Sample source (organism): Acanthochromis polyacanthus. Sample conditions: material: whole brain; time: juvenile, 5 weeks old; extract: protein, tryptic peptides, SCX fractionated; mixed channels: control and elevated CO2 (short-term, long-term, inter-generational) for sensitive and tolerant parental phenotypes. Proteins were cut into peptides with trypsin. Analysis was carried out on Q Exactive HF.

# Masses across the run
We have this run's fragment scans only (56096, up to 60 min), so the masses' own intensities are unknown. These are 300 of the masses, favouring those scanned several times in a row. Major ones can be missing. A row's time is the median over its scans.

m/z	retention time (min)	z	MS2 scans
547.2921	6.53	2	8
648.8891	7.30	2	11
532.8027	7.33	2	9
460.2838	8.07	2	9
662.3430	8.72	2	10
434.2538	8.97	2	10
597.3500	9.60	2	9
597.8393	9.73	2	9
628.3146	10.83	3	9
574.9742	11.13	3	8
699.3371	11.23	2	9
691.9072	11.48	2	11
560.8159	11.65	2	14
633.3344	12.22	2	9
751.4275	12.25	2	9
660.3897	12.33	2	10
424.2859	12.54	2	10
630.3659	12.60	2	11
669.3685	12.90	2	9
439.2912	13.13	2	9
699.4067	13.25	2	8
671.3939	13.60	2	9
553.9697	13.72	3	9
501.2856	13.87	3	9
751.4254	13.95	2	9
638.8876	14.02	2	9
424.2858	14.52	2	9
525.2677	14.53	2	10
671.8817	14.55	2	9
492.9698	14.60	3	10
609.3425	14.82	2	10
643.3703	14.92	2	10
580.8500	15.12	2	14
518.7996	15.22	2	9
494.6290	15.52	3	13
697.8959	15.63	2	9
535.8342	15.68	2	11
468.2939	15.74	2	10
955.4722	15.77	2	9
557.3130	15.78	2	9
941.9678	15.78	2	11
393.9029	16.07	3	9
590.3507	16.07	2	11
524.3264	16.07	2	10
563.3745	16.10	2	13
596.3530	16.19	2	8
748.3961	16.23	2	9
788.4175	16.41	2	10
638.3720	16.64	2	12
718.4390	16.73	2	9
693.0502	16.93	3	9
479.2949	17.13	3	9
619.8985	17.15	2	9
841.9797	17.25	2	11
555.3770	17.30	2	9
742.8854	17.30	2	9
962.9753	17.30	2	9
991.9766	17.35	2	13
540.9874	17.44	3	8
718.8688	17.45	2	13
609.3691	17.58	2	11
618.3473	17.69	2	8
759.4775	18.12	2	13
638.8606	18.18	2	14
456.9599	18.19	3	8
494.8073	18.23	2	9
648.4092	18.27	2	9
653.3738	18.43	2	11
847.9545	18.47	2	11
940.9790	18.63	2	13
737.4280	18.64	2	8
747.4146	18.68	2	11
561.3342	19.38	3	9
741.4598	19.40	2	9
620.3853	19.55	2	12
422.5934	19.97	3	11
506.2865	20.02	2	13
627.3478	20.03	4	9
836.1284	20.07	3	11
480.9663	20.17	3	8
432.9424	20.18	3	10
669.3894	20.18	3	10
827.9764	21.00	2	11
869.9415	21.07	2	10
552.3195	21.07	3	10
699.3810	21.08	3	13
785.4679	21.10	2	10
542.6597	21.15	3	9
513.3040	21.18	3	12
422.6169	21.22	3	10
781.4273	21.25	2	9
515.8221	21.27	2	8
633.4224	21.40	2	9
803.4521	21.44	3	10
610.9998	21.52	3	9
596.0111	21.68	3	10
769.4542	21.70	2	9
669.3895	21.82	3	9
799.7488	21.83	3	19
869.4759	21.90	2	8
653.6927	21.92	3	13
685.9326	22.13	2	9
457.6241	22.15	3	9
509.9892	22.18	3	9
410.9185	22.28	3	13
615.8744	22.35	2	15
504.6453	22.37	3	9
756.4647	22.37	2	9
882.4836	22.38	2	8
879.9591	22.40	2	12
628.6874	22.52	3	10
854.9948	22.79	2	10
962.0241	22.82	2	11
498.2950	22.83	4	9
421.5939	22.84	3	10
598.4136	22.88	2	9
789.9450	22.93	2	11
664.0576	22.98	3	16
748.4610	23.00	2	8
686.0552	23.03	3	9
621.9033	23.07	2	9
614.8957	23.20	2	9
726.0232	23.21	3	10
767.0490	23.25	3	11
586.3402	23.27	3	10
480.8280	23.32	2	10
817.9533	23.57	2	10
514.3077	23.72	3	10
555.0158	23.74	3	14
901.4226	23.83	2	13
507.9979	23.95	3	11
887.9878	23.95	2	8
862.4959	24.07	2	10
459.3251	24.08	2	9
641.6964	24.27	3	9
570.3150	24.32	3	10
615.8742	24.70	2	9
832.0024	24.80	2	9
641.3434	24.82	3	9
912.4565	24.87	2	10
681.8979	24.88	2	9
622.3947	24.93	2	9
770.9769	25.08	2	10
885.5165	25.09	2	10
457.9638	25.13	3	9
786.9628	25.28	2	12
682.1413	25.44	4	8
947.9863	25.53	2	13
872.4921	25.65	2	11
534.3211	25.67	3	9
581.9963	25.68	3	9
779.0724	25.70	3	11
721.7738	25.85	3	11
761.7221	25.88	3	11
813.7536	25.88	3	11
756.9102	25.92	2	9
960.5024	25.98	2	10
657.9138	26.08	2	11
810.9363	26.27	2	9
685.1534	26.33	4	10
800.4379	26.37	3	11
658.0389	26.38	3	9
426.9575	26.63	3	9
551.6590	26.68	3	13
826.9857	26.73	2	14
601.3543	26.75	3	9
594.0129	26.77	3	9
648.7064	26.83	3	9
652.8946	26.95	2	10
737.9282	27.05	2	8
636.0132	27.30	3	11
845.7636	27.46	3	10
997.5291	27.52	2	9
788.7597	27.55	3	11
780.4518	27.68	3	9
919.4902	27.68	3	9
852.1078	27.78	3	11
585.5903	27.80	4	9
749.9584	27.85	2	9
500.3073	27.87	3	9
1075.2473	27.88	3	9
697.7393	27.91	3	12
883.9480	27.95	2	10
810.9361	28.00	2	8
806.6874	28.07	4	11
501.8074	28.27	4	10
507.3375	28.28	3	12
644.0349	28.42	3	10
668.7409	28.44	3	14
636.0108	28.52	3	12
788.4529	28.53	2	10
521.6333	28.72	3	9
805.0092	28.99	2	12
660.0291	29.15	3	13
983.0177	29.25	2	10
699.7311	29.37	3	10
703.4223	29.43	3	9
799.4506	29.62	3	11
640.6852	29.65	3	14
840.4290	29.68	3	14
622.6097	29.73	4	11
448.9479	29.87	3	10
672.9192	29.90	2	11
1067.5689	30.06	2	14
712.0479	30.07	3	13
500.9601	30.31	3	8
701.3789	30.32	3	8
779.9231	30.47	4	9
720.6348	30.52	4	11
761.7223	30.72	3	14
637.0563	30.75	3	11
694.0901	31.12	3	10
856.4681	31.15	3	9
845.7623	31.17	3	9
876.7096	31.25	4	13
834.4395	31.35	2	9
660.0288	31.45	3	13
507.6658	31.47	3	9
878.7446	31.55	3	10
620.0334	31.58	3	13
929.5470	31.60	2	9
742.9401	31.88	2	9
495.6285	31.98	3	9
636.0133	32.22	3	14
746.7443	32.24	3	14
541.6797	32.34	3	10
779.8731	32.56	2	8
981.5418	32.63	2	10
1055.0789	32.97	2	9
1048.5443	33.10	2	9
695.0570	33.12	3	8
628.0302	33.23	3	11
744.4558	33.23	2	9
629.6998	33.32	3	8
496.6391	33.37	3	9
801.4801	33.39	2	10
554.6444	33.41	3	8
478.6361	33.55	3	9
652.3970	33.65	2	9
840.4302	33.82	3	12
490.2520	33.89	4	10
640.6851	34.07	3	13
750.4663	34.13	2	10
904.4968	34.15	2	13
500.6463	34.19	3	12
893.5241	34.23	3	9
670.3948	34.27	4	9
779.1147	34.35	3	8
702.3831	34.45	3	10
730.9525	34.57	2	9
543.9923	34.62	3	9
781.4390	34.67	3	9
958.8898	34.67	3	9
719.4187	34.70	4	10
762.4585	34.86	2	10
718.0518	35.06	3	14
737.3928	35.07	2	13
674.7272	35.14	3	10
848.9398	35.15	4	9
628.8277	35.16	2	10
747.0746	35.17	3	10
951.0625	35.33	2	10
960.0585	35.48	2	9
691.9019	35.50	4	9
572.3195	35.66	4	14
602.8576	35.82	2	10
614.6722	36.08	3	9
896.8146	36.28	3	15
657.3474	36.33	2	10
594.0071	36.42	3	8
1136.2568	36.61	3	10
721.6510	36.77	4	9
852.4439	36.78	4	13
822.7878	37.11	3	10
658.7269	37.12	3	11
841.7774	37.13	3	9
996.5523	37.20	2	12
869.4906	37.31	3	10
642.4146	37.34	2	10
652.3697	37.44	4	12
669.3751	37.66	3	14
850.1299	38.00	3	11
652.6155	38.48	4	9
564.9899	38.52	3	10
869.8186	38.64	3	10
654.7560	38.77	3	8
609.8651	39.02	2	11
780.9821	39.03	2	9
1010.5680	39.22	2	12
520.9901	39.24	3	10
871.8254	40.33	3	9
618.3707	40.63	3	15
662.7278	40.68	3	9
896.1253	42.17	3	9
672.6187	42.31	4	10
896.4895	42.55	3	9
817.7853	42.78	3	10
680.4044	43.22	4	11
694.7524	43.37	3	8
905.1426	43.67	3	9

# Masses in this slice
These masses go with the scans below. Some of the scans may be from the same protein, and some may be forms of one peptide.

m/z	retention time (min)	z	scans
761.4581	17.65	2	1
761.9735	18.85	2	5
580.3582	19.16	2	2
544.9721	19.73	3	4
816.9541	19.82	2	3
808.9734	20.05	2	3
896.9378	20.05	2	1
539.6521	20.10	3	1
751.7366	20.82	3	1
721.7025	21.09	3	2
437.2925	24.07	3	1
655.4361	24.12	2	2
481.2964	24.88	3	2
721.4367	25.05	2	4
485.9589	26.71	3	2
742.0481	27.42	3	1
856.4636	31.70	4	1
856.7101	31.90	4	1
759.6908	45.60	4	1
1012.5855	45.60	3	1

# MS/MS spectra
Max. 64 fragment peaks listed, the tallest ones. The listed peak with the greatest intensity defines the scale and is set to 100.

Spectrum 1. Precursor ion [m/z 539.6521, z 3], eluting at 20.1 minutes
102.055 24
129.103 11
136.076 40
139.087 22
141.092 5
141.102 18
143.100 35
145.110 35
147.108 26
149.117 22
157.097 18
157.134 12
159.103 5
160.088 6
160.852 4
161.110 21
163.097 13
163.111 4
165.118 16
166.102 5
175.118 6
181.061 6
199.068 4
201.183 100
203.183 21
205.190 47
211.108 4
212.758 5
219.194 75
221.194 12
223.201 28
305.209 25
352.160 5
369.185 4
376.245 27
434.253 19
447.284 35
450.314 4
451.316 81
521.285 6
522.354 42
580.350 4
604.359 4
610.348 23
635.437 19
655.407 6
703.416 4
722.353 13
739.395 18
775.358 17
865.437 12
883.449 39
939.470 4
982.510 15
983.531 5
Interpreted peaks: y1 +K[iTRAQ8plex] 451.316; y2 +A 522.354; y3 +L 635.437; b1 +[iTRAQ8plex]-A 376.245; b2 +A 447.284; b3 +Y 610.348; b4 +E 739.395; b6 +SG 883.449; b7 +V 982.510; b6-H2O 865.437; immonium E 102.055; immonium Y 136.076; whole tag 305.209
Proposed sequence: [iTRAQ8plex]-AAYESGVLAK[iTRAQ8plex]
Estimated confidence: 0.99
Not ruled out: none in contention
Source protein: Acetyl-CoA acetyltransferase 1 (A0A3Q1GBJ5)

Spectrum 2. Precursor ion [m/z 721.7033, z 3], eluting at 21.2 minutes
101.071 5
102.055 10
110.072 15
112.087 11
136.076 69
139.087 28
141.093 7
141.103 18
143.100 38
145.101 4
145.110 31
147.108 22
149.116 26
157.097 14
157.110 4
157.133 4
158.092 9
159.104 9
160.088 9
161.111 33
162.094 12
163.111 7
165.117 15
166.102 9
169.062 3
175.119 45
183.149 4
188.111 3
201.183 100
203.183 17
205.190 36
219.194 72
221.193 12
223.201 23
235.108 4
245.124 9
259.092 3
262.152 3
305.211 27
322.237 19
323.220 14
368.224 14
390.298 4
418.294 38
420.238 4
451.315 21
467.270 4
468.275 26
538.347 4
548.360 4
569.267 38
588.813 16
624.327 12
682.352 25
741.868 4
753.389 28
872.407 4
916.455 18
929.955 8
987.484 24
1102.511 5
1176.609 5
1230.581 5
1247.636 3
Interpreted peaks: y1 +R 175.119; y2 +S 262.152; y5 +GSY 569.267; y6 +I 682.352; y7 +A 753.389; y8 +Y 916.455; y9 +A 987.484; y10 +D 1102.511; y11 +Q 1230.581; b1 +[iTRAQ8plex]-I 418.294; b5++ 467.270; b7 +QD 1176.609; b7++ 588.813; b8 +A 1247.636; b8++ 624.327; y1-H2O 157.110; y1-NH3 158.092; y2-NH3 245.124; a1 390.298; immonium Q 101.071; immonium E 102.055; immonium R-NH3 112.087; immonium Y 136.076; whole tag 305.211
Proposed sequence: [iTRAQ8plex]-ITREEQDAYAIGSYSR
Estimated confidence: 0.99
Not ruled out: none in contention
Source protein: Acetyl-CoA acetyltransferase 1 (A0A3Q1GBJ5)

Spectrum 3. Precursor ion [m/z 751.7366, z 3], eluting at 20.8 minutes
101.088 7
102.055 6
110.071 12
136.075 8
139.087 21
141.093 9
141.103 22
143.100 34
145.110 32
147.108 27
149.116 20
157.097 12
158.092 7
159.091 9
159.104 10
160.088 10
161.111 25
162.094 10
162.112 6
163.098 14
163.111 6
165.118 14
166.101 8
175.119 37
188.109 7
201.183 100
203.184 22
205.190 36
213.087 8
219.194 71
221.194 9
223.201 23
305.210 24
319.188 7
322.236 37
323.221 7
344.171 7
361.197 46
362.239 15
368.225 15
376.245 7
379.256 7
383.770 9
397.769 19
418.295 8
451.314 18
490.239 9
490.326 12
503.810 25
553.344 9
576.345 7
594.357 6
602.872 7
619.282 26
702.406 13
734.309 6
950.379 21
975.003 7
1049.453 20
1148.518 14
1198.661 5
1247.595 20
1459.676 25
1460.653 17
Interpreted peaks: y1 +R 175.119; y2 +W 361.197; y3 +E 490.239; y4 +E 619.282; y5 +D 734.309; y7 +SE 950.379; y8 +V 1049.453; y9 +V 1148.518; y10 +V 1247.595; y12 +PD 1459.676; b2++ +[iTRAQ8plex]-GK[iTRAQ8plex] 397.769; b4++ +PD 503.810; b5++ +V 553.344; b6++ +V 602.872; y1-NH3 158.092; y2-NH3 344.171; immonium E 102.055; immonium W 159.091; whole tag 305.210
Proposed sequence: [iTRAQ8plex]-GK[iTRAQ8plex]PDVVVSEDEEWR
Estimated confidence: 0.99
Not ruled out: none in contention
Source protein: Acetyl-CoA acetyltransferase 1 (A0A3Q1GBJ5)

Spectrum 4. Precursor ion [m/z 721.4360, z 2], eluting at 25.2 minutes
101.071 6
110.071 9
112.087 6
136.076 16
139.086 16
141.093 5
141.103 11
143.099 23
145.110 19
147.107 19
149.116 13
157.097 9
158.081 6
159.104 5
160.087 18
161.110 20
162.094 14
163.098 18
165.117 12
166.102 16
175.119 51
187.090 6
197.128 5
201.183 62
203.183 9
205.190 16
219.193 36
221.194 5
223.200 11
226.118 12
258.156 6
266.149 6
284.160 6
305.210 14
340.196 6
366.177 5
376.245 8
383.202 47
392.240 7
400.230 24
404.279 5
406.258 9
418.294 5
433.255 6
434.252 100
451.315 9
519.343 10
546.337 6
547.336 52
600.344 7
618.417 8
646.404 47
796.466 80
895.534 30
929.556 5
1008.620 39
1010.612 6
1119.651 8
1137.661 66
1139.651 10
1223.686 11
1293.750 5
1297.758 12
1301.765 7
Interpreted peaks: y1 +R 175.119; y3 +PQ 400.230; y5 +SI 600.344; y7 +PV 796.466; y8 +V 895.534; y9 +I 1008.620; b1 +[iTRAQ8plex]-E 434.252; b2 +I 547.336; b3 +V 646.404; b6 +PVS 929.556; y3-NH3 383.202; a1 406.258; a2 519.343; a3 618.417; internal VP 197.128; internal PQ 226.118; internal PVS-H2O 266.149; internal PVS 284.160; immonium Q 101.071; immonium R-NH3 112.087; whole tag 305.210
Proposed sequence: [iTRAQ8plex]-EIVPVSIPQR
Estimated confidence: 0.99
Not ruled out: none in contention
Source protein: Acetyl-CoA acetyltransferase 1 (A0A3Q1GBJ5)

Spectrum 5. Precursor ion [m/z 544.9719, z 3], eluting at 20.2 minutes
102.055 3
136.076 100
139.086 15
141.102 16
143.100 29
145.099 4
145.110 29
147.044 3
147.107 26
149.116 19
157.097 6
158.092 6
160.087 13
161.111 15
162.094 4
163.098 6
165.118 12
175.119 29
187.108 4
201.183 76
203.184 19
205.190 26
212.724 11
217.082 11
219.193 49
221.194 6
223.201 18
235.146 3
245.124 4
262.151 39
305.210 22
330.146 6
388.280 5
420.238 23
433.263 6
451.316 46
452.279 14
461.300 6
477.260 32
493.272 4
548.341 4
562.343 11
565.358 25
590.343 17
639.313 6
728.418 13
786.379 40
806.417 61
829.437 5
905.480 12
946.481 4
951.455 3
Interpreted peaks: y1 +K[iTRAQ8plex] 451.316; y2 +N 565.358; y3 +Y 728.418; b1 +[iTRAQ8plex]-D 420.238; b2 +G 477.260; b3 +L 590.343; b5 +TD 806.417; b6 +V 905.480; a3 562.343; immonium Y 136.076; whole tag 305.210
Proposed sequence: [iTRAQ8plex]-DGLTDVYNK[iTRAQ8plex]
Estimated confidence: 0.99
Not ruled out: none in contention
Source protein: Acetyl-CoA acetyltransferase 1 (A0A3Q1GBJ5)

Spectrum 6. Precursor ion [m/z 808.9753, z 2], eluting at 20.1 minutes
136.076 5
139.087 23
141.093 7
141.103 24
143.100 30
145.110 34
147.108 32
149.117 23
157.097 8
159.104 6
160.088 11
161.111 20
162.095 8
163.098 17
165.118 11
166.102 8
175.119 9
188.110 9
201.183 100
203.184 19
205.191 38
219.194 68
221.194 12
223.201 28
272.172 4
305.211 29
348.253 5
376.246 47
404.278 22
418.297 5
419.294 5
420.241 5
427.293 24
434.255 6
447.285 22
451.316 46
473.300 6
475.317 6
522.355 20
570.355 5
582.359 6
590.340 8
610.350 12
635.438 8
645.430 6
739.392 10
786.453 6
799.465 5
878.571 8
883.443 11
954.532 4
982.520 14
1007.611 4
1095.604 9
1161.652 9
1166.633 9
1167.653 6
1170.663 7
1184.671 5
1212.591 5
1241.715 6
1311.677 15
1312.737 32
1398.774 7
The same neutral mass as scan 1, at another charge and at about the same time. Shared peaks include scan 1's b2, b3, b4, b6, b7, y1, y2 and y3.
Interpreted peaks: y1 +K[iTRAQ8plex] 451.316; y2 +A 522.355; y3 +L 635.438; y6 +SGV 878.571; y7 +E 1007.611; y8 +Y 1170.663; y9 +A 1241.715; b1 +[iTRAQ8plex]-A 376.246; b2 +A 447.285; b3 +Y 610.350; b4 +E 739.392; b6 +SG 883.443; b7 +V 982.520; b8 +L 1095.604; b9 +A 1166.633; a1 348.253; a2 419.294; a3 582.359; immonium Y 136.076; whole tag 305.211
Proposed sequence: [iTRAQ8plex]-AAYESGVLAK[iTRAQ8plex]
Estimated confidence: 0.99
Not ruled out: none in contention
Source protein: Acetyl-CoA acetyltransferase 1 (A0A3Q1GBJ5)

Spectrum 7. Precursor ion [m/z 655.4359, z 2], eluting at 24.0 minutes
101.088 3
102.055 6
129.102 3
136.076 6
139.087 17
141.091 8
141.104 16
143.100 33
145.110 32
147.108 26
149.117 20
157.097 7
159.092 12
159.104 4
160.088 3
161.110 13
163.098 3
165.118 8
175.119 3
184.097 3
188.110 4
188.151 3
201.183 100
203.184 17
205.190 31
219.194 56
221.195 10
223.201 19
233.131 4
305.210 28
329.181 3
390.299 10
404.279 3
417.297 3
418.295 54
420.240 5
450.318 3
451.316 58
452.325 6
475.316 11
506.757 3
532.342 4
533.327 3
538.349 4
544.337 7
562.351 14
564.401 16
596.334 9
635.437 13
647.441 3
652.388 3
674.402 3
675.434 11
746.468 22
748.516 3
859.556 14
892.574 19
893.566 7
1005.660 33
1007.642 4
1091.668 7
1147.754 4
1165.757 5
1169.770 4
Interpreted peaks: y1 +K[iTRAQ8plex] 451.316; y2 +I 564.401; y3 +A 635.437; y4 +I 748.516; y6 +GS 892.574; b1 +[iTRAQ8plex]-L 418.295; b2 +G 475.316; b3 +S 562.351; b4 +I 675.434; b5 +A 746.468; b6 +I 859.556; b3-H2O 544.337; a1 390.299; a4 647.441; internal GSIA 329.181; whole tag 305.210
Proposed sequence: [iTRAQ8plex]-LGSIAIK[iTRAQ8plex]
Estimated confidence: 0.99
Not ruled out: none in contention
Source protein: Acetyl-CoA acetyltransferase 1 (A0A3Q1GBJ5)

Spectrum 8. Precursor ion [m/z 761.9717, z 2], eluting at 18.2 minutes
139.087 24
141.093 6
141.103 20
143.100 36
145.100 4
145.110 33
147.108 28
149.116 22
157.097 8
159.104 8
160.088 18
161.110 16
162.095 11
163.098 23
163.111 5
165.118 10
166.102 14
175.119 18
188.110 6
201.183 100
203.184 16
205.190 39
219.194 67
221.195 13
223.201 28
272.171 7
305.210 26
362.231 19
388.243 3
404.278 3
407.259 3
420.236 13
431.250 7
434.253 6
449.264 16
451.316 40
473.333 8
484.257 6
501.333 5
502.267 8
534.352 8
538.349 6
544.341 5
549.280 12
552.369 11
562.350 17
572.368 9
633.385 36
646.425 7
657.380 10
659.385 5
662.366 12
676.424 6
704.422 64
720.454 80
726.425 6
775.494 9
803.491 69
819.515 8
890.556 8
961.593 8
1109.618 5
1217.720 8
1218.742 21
Interpreted peaks: y1 +K[iTRAQ8plex] 451.316; y2 +T 552.369; y4 +PA 720.454; y5 +V 819.515; y6 +A 890.556; y7 +A 961.593; b1 +[iTRAQ8plex]-G 362.231; b2 +S 449.264; b3 +L 562.350; b4 +A 633.385; b5 +A 704.422; b6 +V 803.491; b2-H2O 431.250; b3-H2O 544.341; a3 534.352; a5 676.424; a6 775.494; whole tag 305.210
Proposed sequence: [iTRAQ8plex]-GSLAAVPATK[iTRAQ8plex]
Estimated confidence: 0.99
Not ruled out: none in contention
Source protein: Acetyl-CoA acetyltransferase 1 (A0A3Q1GBJ5)

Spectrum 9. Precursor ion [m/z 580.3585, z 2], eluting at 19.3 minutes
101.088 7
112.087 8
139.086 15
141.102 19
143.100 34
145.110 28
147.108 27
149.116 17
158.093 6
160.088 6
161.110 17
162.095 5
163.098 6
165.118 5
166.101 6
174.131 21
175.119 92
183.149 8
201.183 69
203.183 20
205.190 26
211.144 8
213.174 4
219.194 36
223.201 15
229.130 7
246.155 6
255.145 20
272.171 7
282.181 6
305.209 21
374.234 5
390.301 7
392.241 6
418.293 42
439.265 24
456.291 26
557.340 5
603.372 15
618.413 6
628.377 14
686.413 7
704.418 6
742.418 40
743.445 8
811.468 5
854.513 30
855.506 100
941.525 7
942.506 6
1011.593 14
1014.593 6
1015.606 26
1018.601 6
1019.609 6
Interpreted peaks: y1 +R 175.119; y2 +A 246.155; y4 +PL 456.291; y5 +T 557.340; y6 +A 628.377; y7 +N 742.418; b1 +[iTRAQ8plex]-L 418.293; b3 +NA 603.372; b4 +T 704.418; y1-NH3 158.093; y2-NH3 229.130; y4-NH3 439.265; b4-H2O 686.413; a1 390.301; internal PLA 282.181; immonium R-NH3 112.087; whole tag 305.209
Proposed sequence: [iTRAQ8plex]-LNATPLAR
Estimated confidence: 0.99
Not ruled out: none in contention
Source protein: Acetyl-CoA acetyltransferase 1 (A0A3Q1GBJ5)

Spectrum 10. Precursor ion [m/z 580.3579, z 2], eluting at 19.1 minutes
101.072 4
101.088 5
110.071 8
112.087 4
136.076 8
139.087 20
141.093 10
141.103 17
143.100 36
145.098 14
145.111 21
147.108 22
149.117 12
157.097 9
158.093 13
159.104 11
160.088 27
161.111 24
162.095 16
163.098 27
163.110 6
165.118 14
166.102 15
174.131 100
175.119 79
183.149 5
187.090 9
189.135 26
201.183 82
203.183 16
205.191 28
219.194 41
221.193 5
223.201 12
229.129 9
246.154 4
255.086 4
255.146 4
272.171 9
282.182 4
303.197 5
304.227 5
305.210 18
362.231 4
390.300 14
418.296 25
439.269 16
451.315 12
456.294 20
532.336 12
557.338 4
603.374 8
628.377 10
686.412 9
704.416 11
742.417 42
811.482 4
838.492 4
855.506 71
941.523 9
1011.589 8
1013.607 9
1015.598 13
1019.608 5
The same precursor as scan 9 and at about the same time. The peaks in common include that scan's b3, b4, y1, y2, y4, y5, y6 and y7.
Interpreted peaks: y1 +R 175.119; y2 +A 246.154; y4 +PL 456.294; y5 +T 557.338; y6 +A 628.377; y7 +N 742.417; b1 +[iTRAQ8plex]-L 418.296; b2 +N 532.336; b3 +A 603.374; b4 +T 704.416; y1-NH3 158.093; y2-NH3 229.129; y4-NH3 439.269; b4-H2O 686.412; a1 390.300; internal PLA 282.182; immonium R-NH3 112.087; whole tag 305.210
Proposed sequence: [iTRAQ8plex]-LNATPLAR
Estimated confidence: 0.99
Not ruled out: none in contention
Source protein: Acetyl-CoA acetyltransferase 1 (A0A3Q1GBJ5)

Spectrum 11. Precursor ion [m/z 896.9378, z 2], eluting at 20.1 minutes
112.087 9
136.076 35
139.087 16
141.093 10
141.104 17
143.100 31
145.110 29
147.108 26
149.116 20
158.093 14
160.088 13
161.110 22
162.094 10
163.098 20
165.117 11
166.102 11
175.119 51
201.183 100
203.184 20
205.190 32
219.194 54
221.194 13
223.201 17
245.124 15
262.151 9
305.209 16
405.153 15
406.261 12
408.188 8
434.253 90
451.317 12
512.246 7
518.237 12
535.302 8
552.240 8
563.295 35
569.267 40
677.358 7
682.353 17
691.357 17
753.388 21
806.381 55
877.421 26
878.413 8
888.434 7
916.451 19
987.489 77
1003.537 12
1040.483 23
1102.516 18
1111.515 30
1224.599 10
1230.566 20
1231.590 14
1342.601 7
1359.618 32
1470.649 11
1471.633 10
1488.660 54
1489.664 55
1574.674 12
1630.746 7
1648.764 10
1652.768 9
Against scan 2, this peptide measures about 370.23 Da lighter. Recurring here: that scan's y2, y5, y6, y7, y8, y9, y10 and y11. Moved by the same mass: that scan's b7 to 806.381 (b4 here), b8 to 877.421 (b5 here).
Interpreted peaks: y1 +R 175.119; y2 +S 262.151; y4 +SY 512.246; y5 +G 569.267; y6 +I 682.353; y7 +A 753.388; y8 +Y 916.451; y9 +A 987.489; y10 +D 1102.516; y11 +Q 1230.566; y12 +E 1359.618; b1 +[iTRAQ8plex]-E 434.253; b2 +E 563.295; b3 +Q 691.357; b4 +D 806.381; b5 +A 877.421; b6 +Y 1040.483; b7 +A 1111.515; b8 +I 1224.599; y1-NH3 158.093; y2-NH3 245.124; y3-NH3 408.188; y5-NH3 552.240; y12-NH3 1342.601; a1 406.261; a2 535.302; immonium R-NH3 112.087; immonium Y 136.076
Proposed sequence: [iTRAQ8plex]-EEQDAYAIGSYSR
Estimated confidence: 0.99
Not ruled out: none in contention
Source protein: Acetyl-CoA acetyltransferase 1 (A0A3Q1GBJ5)

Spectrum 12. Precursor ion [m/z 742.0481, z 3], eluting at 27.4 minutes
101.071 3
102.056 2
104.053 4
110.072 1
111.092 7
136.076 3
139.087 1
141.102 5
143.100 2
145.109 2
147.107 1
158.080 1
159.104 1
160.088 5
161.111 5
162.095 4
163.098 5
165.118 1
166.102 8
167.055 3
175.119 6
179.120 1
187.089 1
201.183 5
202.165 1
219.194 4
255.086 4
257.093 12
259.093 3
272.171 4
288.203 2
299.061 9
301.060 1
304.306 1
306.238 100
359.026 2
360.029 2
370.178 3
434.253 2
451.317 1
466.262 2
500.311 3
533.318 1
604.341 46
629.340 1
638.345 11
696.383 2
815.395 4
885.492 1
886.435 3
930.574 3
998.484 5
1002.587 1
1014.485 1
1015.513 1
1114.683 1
Interpreted peaks: y1 +R 175.119; y6 629.340; y8 +GE 815.395; y9 +A 886.435; y10 +Q 1014.485; b1 +[iTRAQ8plex]-E 434.253; b2 +V 533.318; b3 +Y 696.383; b6 +MGN 998.484; immonium Q 101.071; immonium E 102.056; immonium M 104.053; immonium Y 136.076
Proposed sequence: [iTRAQ8plex]-EVYMGNVLQAGEGQAPTR
Estimated confidence: 0.90
Not ruled out: none in contention
Source protein: Acetyl-CoA acetyltransferase 1 (A0A3Q1GBJ5)

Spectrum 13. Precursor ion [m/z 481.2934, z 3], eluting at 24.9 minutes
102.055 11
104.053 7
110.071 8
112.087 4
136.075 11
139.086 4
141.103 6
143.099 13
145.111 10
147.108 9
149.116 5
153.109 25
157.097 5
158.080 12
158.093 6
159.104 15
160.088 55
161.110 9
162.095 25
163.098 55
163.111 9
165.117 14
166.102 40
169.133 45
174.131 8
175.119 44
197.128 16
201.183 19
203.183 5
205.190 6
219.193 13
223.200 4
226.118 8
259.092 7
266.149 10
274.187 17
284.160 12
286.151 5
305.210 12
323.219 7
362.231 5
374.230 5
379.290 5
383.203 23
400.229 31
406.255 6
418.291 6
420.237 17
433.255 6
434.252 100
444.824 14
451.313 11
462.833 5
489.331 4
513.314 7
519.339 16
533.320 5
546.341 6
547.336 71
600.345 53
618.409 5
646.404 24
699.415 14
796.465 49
The same neutral mass as scan 4, in a different charge state and at about the same time. Shared peaks include that scan's b1, b2, b3, y1, y3, y5 and y7.
Interpreted peaks: y1 +R 175.119; y3 +PQ 400.229; y4 +I 513.314; y5 +S 600.345; y6 +V 699.415; y7 +P 796.465; b1 +[iTRAQ8plex]-E 434.252; b2 +I 547.336; b3 +V 646.404; y1-NH3 158.093; y2-NH3 286.151; y3-NH3 383.203; a1 406.255; a2 519.339; a3 618.409; internal VP-CO 169.133; internal VP 197.128; internal PQ 226.118; internal PVS-H2O 266.149; internal PVS 284.160; immonium E 102.055; immonium R-NH3 112.087; whole tag 305.210
Proposed sequence: [iTRAQ8plex]-EIVPVSIPQR
Estimated confidence: 0.99
Not ruled out: none in contention
Source protein: Acetyl-CoA acetyltransferase 1 (A0A3Q1GBJ5)

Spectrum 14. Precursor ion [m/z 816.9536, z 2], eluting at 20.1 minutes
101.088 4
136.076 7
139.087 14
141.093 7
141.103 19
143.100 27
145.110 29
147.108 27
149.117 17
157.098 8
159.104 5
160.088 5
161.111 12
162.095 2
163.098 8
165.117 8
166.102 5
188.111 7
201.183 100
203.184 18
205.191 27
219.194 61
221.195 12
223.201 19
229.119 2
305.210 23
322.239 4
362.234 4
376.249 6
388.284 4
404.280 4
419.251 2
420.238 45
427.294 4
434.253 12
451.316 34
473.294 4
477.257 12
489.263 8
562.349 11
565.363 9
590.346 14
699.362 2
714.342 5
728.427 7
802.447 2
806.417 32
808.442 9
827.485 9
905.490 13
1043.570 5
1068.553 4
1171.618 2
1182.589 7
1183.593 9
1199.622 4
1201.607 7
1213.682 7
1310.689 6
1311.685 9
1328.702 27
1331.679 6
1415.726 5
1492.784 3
Same neutral mass as scan 5, at another charge and at about the same time. Shared peaks include that scan's b1, b2, b3, b5, b6, y1, y2 and y3.
Interpreted peaks: y1 +K[iTRAQ8plex] 451.316; y2 +N 565.363; y3 +Y 728.427; y4 +V 827.485; y6 +TD 1043.570; y8 +GL 1213.682; b1 +[iTRAQ8plex]-D 420.238; b2 +G 477.257; b3 +L 590.346; b5 +TD 806.417; b6 +V 905.490; b7 +Y 1068.553; b8 +N 1182.589; a3 562.349; precursor-NH3++ 808.442; immonium Y 136.076; whole tag 305.210; b8 isotope 1183.593
Proposed sequence: [iTRAQ8plex]-DGLTDVYNK[iTRAQ8plex]
Estimated confidence: 0.99
Not ruled out: none in contention
Source protein: Acetyl-CoA acetyltransferase 1 (A0A3Q1GBJ5)

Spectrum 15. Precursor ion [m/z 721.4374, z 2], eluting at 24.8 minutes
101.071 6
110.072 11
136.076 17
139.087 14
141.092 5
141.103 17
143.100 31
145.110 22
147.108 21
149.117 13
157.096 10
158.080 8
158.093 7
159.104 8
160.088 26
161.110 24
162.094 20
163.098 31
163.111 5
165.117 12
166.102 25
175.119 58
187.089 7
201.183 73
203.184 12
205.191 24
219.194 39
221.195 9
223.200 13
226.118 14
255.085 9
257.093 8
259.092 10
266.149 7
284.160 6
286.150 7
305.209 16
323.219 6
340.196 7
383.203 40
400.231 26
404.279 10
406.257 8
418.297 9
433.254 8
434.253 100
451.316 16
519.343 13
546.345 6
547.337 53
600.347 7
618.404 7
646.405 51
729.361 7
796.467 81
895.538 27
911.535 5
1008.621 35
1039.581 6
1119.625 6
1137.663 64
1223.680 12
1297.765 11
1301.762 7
The same neutral mass as scan 13, in a different charge state and at about the same time. The peaks in common include that scan's b1, b2, b3, y1, y3, y5 and y7.
Interpreted peaks: y1 +R 175.119; y3 +PQ 400.231; y5 +SI 600.347; y7 +PV 796.467; y8 +V 895.538; y9 +I 1008.621; b1 +[iTRAQ8plex]-E 434.253; b2 +I 547.337; b3 +V 646.405; y1-NH3 158.093; y2-NH3 286.150; y3-NH3 383.203; a1 406.257; a2 519.343; internal PQ 226.118; internal PVS-H2O 266.149; internal PVS 284.160; immonium Q 101.071
Proposed sequence: [iTRAQ8plex]-EIVPVSIPQR
Estimated confidence: 0.99
Not ruled out: none in contention
Source protein: Acetyl-CoA acetyltransferase 1 (A0A3Q1GBJ5)

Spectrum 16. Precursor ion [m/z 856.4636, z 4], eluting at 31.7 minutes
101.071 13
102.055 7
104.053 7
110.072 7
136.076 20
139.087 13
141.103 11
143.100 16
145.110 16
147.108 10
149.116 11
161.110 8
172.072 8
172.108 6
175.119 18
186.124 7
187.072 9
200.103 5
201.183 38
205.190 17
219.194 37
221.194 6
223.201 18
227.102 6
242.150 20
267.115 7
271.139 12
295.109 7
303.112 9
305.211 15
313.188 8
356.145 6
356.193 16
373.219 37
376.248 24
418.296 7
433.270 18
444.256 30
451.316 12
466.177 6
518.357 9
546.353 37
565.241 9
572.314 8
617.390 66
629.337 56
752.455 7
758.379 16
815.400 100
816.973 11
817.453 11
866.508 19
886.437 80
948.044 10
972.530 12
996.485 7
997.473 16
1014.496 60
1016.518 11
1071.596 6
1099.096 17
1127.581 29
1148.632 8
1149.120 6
Compared with scan 12, the neutral mass is about 1198.70 Da heavier. Shared peaks include scan 12's y1, y6, y8, y9 and y10.
Interpreted peaks: y1 +R 175.119; y3 +PT 373.219; y4 +A 444.256; y5 +Q 572.314; y6 +G 629.337; y7 +E 758.379; y8 +G 815.400; y9 +A 886.437; y10 +Q 1014.496; y11 +L 1127.581; b1 +[iTRAQ8plex]-A 376.248; b2 +G 433.270; b3 +I 546.353; b4 +A 617.390; b7 +PEE 972.530; b8 +V 1071.596; b9++ +K[iTRAQ8plex] 752.455; b10++ +E 816.973; b11++ +V 866.508; b12++ +Y 948.044; b15++ +MGN 1099.096; b16++ +V 1148.632; y3-NH3 356.193; y10-H2O 996.485; y10-NH3 997.473; a3 518.357; internal GN 172.072; internal QA-CO 172.108; internal GE 187.072; internal QA 200.103; internal PE 227.102; internal LQ 242.150; internal YM-CO 267.115; internal GNV 271.139; internal YM 295.109; internal MGN 303.112; internal LQA 313.188; internal PEE 356.145; internal YMGN 466.177; immonium Q 101.071; immonium E 102.055; immonium M 104.053; immonium Y 136.076; whole tag 305.211
Proposed sequence: [iTRAQ8plex]-AGIAPEEVK[iTRAQ8plex]EVYMGNVLQAGEGQAPTR
Estimated confidence: 0.99
Not ruled out: none in contention
Source protein: Acetyl-CoA acetyltransferase 1 (A0A3Q1GBJ5)

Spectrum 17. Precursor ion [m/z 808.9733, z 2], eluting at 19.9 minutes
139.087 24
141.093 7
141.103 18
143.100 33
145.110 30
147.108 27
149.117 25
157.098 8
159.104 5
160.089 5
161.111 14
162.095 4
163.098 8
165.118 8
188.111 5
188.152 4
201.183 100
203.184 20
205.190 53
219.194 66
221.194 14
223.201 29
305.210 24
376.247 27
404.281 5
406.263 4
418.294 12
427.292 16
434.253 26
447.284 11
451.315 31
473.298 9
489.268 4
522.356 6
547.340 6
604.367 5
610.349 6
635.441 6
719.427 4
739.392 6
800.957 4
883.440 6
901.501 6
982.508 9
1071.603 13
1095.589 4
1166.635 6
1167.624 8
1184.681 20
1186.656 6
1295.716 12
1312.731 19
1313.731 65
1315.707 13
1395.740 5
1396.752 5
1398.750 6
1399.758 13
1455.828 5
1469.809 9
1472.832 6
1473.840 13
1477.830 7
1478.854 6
The same neutral mass as scan 1, at another charge and at about the same time. Recurring here: that scan's b2, b3, b4, b6, b7, y1, y2 and y3.
Interpreted peaks: y1 +K[iTRAQ8plex] 451.315; y2 +A 522.356; y3 +L 635.441; b1 +[iTRAQ8plex]-A 376.247; b2 +A 447.284; b3 +Y 610.349; b4 +E 739.392; b6 +SG 883.440; b7 +V 982.508; b8 +L 1095.589; b9 +A 1166.635; whole tag 305.210
Proposed sequence: [iTRAQ8plex]-AAYESGVLAK[iTRAQ8plex]
Estimated confidence: 0.90
Not ruled out: none in contention
Source protein: Acetyl-CoA acetyltransferase 1 (A0A3Q1GBJ5)

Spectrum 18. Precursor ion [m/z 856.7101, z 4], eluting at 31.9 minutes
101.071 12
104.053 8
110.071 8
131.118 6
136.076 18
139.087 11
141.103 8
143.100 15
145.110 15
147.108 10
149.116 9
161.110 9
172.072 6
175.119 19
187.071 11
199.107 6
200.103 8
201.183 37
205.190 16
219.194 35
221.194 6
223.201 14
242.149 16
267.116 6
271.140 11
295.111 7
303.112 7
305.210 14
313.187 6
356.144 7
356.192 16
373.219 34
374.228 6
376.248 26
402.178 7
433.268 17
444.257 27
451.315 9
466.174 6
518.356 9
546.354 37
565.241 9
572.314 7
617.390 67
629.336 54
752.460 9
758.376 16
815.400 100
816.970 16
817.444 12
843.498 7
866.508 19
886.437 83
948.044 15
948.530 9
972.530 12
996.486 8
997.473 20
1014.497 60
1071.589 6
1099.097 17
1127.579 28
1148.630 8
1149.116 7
Interpreted peaks: y1 +R 175.119; y3 +PT 373.219; y4 +A 444.257; y5 +Q 572.314; y6 +G 629.336; y7 +E 758.376; y8 +G 815.400; y9 +A 886.437; y10 +Q 1014.497; y11 +L 1127.579; b1 +[iTRAQ8plex]-A 376.248; b2 +G 433.268; b3 +I 546.354; b4 +A 617.390; b6 +PE 843.498; b7 +E 972.530; b8 +V 1071.589; b9++ +K[iTRAQ8plex] 752.460; b10++ +E 816.970; b11++ +V 866.508; b12++ +Y 948.044; b15++ +MGN 1099.097; b16++ +V 1148.630; y3-NH3 356.192; y10-H2O 996.486; y10-NH3 997.473; a3 518.356; internal GN 172.072; internal GE 187.071; internal PT 199.107; internal QA 200.103; internal LQ 242.149; internal YM-CO 267.116; internal GNV 271.140; internal YM 295.111; internal MGN 303.112; internal LQA 313.187; internal PEE 356.144; internal MGNV 402.178; internal YMGN 466.174; immonium Q 101.071; immonium M 104.053; immonium Y 136.076; whole tag 305.210
Proposed sequence: [iTRAQ8plex]-AGIAPEEVK[iTRAQ8plex]EVYMGNVLQAGEGQAPTR at M+1
Estimated confidence: 0.98
Not ruled out: none in contention
Source protein: Acetyl-CoA acetyltransferase 1 (A0A3Q1GBJ5)

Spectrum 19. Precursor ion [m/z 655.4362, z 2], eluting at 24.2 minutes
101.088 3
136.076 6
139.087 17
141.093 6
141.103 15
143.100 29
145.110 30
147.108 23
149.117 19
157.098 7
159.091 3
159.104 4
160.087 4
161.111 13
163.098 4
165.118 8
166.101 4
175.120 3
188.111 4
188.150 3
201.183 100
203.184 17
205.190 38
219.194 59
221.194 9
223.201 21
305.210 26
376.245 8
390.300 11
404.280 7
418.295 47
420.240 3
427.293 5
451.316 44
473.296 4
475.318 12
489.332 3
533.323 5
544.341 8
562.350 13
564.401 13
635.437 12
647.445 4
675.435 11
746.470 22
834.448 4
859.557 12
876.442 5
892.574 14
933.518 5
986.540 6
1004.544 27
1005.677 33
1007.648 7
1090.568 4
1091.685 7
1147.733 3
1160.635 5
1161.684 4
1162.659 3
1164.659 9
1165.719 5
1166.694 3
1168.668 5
The same precursor as scan 7 and at about the same time. Shared peaks include scan 7's b3, b4, b5, b6, y1, y2, y3 and y6.
Interpreted peaks: y1 +K[iTRAQ8plex] 451.316; y2 +I 564.401; y3 +A 635.437; y6 +GSI 892.574; b1 +[iTRAQ8plex]-L 418.295; b2 +G 475.318; b3 +S 562.350; b4 +I 675.435; b5 +A 746.470; b6 +I 859.557; b3-H2O 544.341; a1 390.300; whole tag 305.210
Proposed sequence: [iTRAQ8plex]-LGSIAIK[iTRAQ8plex]
Estimated confidence: 0.99
Not ruled out: none in contention
Source protein: Acetyl-CoA acetyltransferase 1 (A0A3Q1GBJ5)

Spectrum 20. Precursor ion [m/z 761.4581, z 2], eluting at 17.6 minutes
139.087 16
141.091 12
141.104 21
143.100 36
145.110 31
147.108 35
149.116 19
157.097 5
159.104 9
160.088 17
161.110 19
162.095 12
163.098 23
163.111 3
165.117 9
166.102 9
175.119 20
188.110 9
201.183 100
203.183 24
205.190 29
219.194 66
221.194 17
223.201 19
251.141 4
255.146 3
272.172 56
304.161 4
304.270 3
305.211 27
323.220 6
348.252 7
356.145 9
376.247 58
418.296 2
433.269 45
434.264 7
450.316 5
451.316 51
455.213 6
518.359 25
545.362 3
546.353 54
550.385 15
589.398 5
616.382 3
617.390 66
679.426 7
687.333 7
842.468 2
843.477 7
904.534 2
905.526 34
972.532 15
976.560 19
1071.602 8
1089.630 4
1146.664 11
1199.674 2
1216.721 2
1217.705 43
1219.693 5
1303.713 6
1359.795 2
Against scan 16, the neutral mass is about 1900.92 Da lighter. Shared peaks include that scan's b1, b2, b3, b4, b7 and b8.
Interpreted peaks: y1 +K[iTRAQ8plex] 451.316; y2 +V 550.385; y3 +E 679.426; y5 +PE 905.526; y6 +A 976.560; y8 +GI 1146.664; b1 +[iTRAQ8plex]-A 376.247; b2 +G 433.269; b3 +I 546.353; b4 +A 617.390; b6 +PE 843.477; b7 +E 972.532; b8 +V 1071.602; a1 348.252; a3 518.359; a4 589.398; internal PEE 356.145; internal PEEV 455.213; whole tag 305.211
Proposed sequence: [iTRAQ8plex]-AGIAPEEVK[iTRAQ8plex]
Estimated confidence: 0.99
Not ruled out: none in contention
Source protein: Acetyl-CoA acetyltransferase 1 (A0A3Q1GBJ5)

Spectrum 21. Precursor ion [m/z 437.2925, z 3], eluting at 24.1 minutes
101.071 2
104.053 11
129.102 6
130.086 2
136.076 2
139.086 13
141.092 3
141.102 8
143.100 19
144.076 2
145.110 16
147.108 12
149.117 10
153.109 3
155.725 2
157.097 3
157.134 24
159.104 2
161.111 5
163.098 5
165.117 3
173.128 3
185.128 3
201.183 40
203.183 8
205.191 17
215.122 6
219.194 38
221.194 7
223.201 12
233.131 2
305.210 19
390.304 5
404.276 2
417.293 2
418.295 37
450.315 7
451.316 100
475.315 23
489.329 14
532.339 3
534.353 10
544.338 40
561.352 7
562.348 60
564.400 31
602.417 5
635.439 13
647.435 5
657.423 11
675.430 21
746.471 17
Same neutral mass as scan 7, in a different charge state and at about the same time. The peaks in common include that scan's b1, b2, b3, b4, b5, y1, y2 and y3.
Interpreted peaks: y1 +K[iTRAQ8plex] 451.316; y2 +I 564.400; y3 +A 635.439; b1 +[iTRAQ8plex]-L 418.295; b2 +G 475.315; b3 +S 562.348; b4 +I 675.430; b5 +A 746.471; b3-H2O 544.338; b4-H2O 657.423; a1 390.304; a3 534.353; a4 647.435; internal IA-CO 157.134; internal IA 185.128; whole tag 305.210
Proposed sequence: [iTRAQ8plex]-LGSIAIK[iTRAQ8plex]
Estimated confidence: 0.99
Not ruled out: none in contention
Source protein: Acetyl-CoA acetyltransferase 1 (A0A3Q1GBJ5)

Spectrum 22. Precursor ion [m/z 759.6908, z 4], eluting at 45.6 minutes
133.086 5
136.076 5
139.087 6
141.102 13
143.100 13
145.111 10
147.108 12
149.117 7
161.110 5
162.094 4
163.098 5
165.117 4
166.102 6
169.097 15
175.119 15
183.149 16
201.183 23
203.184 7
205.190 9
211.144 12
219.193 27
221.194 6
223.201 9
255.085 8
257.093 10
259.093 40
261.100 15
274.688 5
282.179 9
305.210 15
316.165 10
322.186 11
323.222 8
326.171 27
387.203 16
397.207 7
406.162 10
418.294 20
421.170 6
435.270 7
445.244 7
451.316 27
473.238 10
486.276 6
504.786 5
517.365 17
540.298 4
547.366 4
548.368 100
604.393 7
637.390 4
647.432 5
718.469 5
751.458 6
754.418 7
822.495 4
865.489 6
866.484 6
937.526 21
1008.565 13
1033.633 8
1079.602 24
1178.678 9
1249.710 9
Interpreted peaks: y1 +K[iTRAQ8plex] 451.316; y2 +P 548.368; y2++ 274.688; y3 +V 647.432; y4 +A 718.469; y7 +PAF 1033.633; b1 +[iTRAQ8plex]-I 418.294; b2 +V 517.365; b3 +S 604.393; b4 +F 751.458; b5 +A 822.495; b6 +D 937.526; b7 +A 1008.565; b8 +A 1079.602; b9 +V 1178.678; b10 +A 1249.710; internal API 282.179; internal PAF 316.165; internal PID 326.171; internal APAF 387.203; internal APID 397.207; internal SFAD 421.170; internal PIDF 473.238; whole tag 305.210
Proposed sequence: [iTRAQ8plex]-IVSFADAAVAPIDFPIAPAFAVPK[iTRAQ8plex]
Estimated confidence: 0.99
Not ruled out: none in contention
Source protein: Acetyl-CoA acetyltransferase 1 (A0A3Q1GBJ5)

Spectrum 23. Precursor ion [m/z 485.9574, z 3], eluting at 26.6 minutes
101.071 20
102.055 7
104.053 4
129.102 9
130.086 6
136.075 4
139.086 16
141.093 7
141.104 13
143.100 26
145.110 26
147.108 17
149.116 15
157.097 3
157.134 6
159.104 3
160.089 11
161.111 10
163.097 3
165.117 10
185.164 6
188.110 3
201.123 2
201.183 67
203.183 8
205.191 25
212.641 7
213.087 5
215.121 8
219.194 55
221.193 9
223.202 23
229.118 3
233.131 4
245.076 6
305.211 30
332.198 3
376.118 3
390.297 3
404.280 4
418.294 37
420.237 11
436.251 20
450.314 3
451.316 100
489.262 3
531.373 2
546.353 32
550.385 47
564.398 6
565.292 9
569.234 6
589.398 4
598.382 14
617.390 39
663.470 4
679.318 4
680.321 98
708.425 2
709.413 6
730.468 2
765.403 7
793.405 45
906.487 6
Interpreted peaks: y1 +K[iTRAQ8plex] 451.316; y2 +V 550.385; y3 +I 663.470; b1 +[iTRAQ8plex]-M 436.251; b2 +E 565.292; b3 +D 680.321; b4 +L 793.405; b5 +I 906.487; a4 765.403; immonium E 102.055; immonium M 104.053; whole tag 305.211
Proposed sequence: [iTRAQ8plex]-MEDLIVK[iTRAQ8plex]
Estimated confidence: 0.90
Not ruled out: none in contention
Source protein: Acetyl-CoA acetyltransferase 1 (A0A3Q1GBJ5)

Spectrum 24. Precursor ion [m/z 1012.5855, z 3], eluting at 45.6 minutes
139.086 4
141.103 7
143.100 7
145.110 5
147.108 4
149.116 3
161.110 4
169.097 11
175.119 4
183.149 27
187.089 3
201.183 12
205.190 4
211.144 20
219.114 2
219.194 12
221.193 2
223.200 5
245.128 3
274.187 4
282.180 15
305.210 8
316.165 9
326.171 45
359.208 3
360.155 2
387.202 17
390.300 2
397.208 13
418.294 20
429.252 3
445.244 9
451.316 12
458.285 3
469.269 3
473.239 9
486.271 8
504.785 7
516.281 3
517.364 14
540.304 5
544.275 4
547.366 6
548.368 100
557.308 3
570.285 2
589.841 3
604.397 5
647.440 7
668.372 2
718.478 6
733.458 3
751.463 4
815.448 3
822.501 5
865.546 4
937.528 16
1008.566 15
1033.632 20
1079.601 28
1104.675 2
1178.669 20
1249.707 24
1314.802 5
The same neutral mass as scan 22, in a different charge state and at about the same time. Shared peaks include that scan's b8, b9, b10, y1, y2, y3, y4 and y7.
Interpreted peaks: y1 +K[iTRAQ8plex] 451.316; y2 +P 548.368; y3 +V 647.440; y4 +A 718.478; y5 +F 865.546; y7 +PA 1033.632; y8 +A 1104.675; y10 +PI 1314.802; b1 +[iTRAQ8plex]-I 418.294; b2 +V 517.364; b3 +S 604.397; b4 +F 751.463; b5 +A 822.501; b6 +D 937.528; b7 +A 1008.566; b8 +A 1079.601; b9 +V 1178.669; b10 +A 1249.707; b4-H2O 733.458; a1 390.300; internal AP-CO 141.103; internal AP 169.097; internal PI-CO 183.149; internal PI 211.144; internal FA 219.114; internal FP 245.128; internal API 282.180; internal PAF 316.165; internal PID 326.171; internal DFP 360.155; internal APAF 387.202; internal APID 397.208; internal PIDF 473.239; internal PAFAV 486.271; whole tag 305.210
Proposed sequence: [iTRAQ8plex]-IVSFADAAVAPIDFPIAPAFAVPK[iTRAQ8plex]
Estimated confidence: 0.99
Not ruled out: none in contention
Source protein: Acetyl-CoA acetyltransferase 1 (A0A3Q1GBJ5)

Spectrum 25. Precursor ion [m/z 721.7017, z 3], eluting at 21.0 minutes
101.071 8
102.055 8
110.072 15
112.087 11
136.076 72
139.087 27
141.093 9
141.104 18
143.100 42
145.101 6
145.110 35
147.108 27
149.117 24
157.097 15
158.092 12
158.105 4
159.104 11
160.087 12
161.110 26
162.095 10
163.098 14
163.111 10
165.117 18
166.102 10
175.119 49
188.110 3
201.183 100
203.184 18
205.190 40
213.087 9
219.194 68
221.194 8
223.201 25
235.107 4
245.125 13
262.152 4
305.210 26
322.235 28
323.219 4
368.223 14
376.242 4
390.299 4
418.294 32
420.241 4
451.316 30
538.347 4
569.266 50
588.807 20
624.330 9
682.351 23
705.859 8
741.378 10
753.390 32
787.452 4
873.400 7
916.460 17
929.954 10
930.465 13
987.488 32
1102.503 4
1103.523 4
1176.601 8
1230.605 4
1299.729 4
The same precursor as scan 2 and at about the same time. Recurring here: that scan's y1, y2, y5, y6, y7, y8, y9 and y10.
Interpreted peaks: y1 +R 175.119; y2 +S 262.152; y5 +GSY 569.266; y6 +I 682.351; y7 +A 753.390; y8 +Y 916.460; y9 +A 987.488; y10 +D 1102.503; y15++ 873.400; b1 +[iTRAQ8plex]-I 418.294; b7 1176.601; b7++ 588.807; b8++ +A 624.330; b9++ +Y 705.859; b10++ +A 741.378; y1-NH3 158.092; y2-NH3 245.125; b4-NH3 787.452; b8-NH3 1230.605; a1 390.299; immonium Q 101.071; immonium E 102.055; immonium R-NH3 112.087; immonium Y 136.076; whole tag 305.210
Proposed sequence: [iTRAQ8plex]-ITREEQDAYAIGSYSR
Estimated confidence: 0.99
Not ruled out: none in contention
Source protein: Acetyl-CoA acetyltransferase 1 (A0A3Q1GBJ5)

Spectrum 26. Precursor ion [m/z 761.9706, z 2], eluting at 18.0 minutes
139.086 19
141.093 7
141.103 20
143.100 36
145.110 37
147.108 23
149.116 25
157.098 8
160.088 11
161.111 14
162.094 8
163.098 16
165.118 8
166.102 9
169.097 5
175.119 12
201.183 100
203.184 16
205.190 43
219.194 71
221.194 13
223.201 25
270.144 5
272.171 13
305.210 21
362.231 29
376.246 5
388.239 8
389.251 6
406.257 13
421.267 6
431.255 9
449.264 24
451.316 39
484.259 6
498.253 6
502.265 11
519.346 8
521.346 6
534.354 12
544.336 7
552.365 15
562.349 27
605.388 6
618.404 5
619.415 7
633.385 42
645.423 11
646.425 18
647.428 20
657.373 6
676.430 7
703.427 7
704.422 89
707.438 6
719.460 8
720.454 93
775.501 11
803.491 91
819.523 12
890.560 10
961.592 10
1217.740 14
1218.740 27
Same precursor as scan 8 and at about the same time. Shared peaks include scan 8's b5, b6, y1, y2, y4, y5, y6 and y7.
Interpreted peaks: y1 +K[iTRAQ8plex] 451.316; y2 +T 552.365; y4 +PA 720.454; y5 +V 819.523; y6 +A 890.560; y7 +A 961.592; b1 +[iTRAQ8plex]-G 362.231; b2 +S 449.264; b3 +L 562.349; b4 +A 633.385; b5 +A 704.422; b6 +V 803.491; y3-H2O 605.388; y4-NH3 703.427; b2-H2O 431.255; b3-H2O 544.336; a2 421.267; a3 534.354; a5 676.430; a6 775.501; internal PA-CO 141.103; internal PA 169.097; internal PAT 270.144; whole tag 305.210
Proposed sequence: [iTRAQ8plex]-GSLAAVPATK[iTRAQ8plex]
Estimated confidence: 0.99
Not ruled out: none in contention
Source protein: Acetyl-CoA acetyltransferase 1 (A0A3Q1GBJ5)

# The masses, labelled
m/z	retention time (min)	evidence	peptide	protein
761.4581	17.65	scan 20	[iTRAQ8plex]-AGIAPEEVK[iTRAQ8plex]	Acetyl-CoA acetyltransferase 1 (A0A3Q1GBJ5)
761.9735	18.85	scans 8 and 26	[iTRAQ8plex]-GSLAAVPATK[iTRAQ8plex]	Acetyl-CoA acetyltransferase 1 (A0A3Q1GBJ5)
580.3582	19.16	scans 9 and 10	[iTRAQ8plex]-LNATPLAR	Acetyl-CoA acetyltransferase 1 (A0A3Q1GBJ5)
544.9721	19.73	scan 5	[iTRAQ8plex]-DGLTDVYNK[iTRAQ8plex]	Acetyl-CoA acetyltransferase 1 (A0A3Q1GBJ5)
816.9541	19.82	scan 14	[iTRAQ8plex]-DGLTDVYNK[iTRAQ8plex]	Acetyl-CoA acetyltransferase 1 (A0A3Q1GBJ5)
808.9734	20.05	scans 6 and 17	[iTRAQ8plex]-AAYESGVLAK[iTRAQ8plex]	Acetyl-CoA acetyltransferase 1 (A0A3Q1GBJ5)
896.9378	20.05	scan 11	[iTRAQ8plex]-EEQDAYAIGSYSR	Acetyl-CoA acetyltransferase 1 (A0A3Q1GBJ5)
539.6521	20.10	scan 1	[iTRAQ8plex]-AAYESGVLAK[iTRAQ8plex]	Acetyl-CoA acetyltransferase 1 (A0A3Q1GBJ5)
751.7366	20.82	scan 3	[iTRAQ8plex]-GK[iTRAQ8plex]PDVVVSEDEEWR	Acetyl-CoA acetyltransferase 1 (A0A3Q1GBJ5)
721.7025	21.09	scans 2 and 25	[iTRAQ8plex]-ITREEQDAYAIGSYSR	Acetyl-CoA acetyltransferase 1 (A0A3Q1GBJ5)
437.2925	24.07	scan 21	[iTRAQ8plex]-LGSIAIK[iTRAQ8plex]	Acetyl-CoA acetyltransferase 1 (A0A3Q1GBJ5)
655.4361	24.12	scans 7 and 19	[iTRAQ8plex]-LGSIAIK[iTRAQ8plex]	Acetyl-CoA acetyltransferase 1 (A0A3Q1GBJ5)
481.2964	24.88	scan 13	[iTRAQ8plex]-EIVPVSIPQR	Acetyl-CoA acetyltransferase 1 (A0A3Q1GBJ5)
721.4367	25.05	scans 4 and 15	[iTRAQ8plex]-EIVPVSIPQR	Acetyl-CoA acetyltransferase 1 (A0A3Q1GBJ5)
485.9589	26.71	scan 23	[iTRAQ8plex]-MEDLIVK[iTRAQ8plex]	Acetyl-CoA acetyltransferase 1 (A0A3Q1GBJ5)
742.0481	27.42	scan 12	[iTRAQ8plex]-EVYMGNVLQAGEGQAPTR	Acetyl-CoA acetyltransferase 1 (A0A3Q1GBJ5)
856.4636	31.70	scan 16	[iTRAQ8plex]-AGIAPEEVK[iTRAQ8plex]EVYMGNVLQAGEGQAPTR	Acetyl-CoA acetyltransferase 1 (A0A3Q1GBJ5)
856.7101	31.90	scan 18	[iTRAQ8plex]-AGIAPEEVK[iTRAQ8plex]EVYMGNVLQAGEGQAPTR at M+1	Acetyl-CoA acetyltransferase 1 (A0A3Q1GBJ5)
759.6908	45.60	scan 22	[iTRAQ8plex]-IVSFADAAVAPIDFPIAPAFAVPK[iTRAQ8plex]	Acetyl-CoA acetyltransferase 1 (A0A3Q1GBJ5)
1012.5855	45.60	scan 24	[iTRAQ8plex]-IVSFADAAVAPIDFPIAPAFAVPK[iTRAQ8plex]	Acetyl-CoA acetyltransferase 1 (A0A3Q1GBJ5)

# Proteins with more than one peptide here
- Scans 1, 2, 3, 4, 5, 6, 7, 8, 9, 10, 11, 12, 13, 14, 15, 16, 17, 18, 19, 20, 21, 22, 23, 24, 25 and 26: 14 peptides of Acetyl-CoA acetyltransferase 1 (A0A3Q1GBJ5). These scans cover residues 51-67, 73-99, 169-184, 200-215, 218-251 and 298-329 of its 365 residues.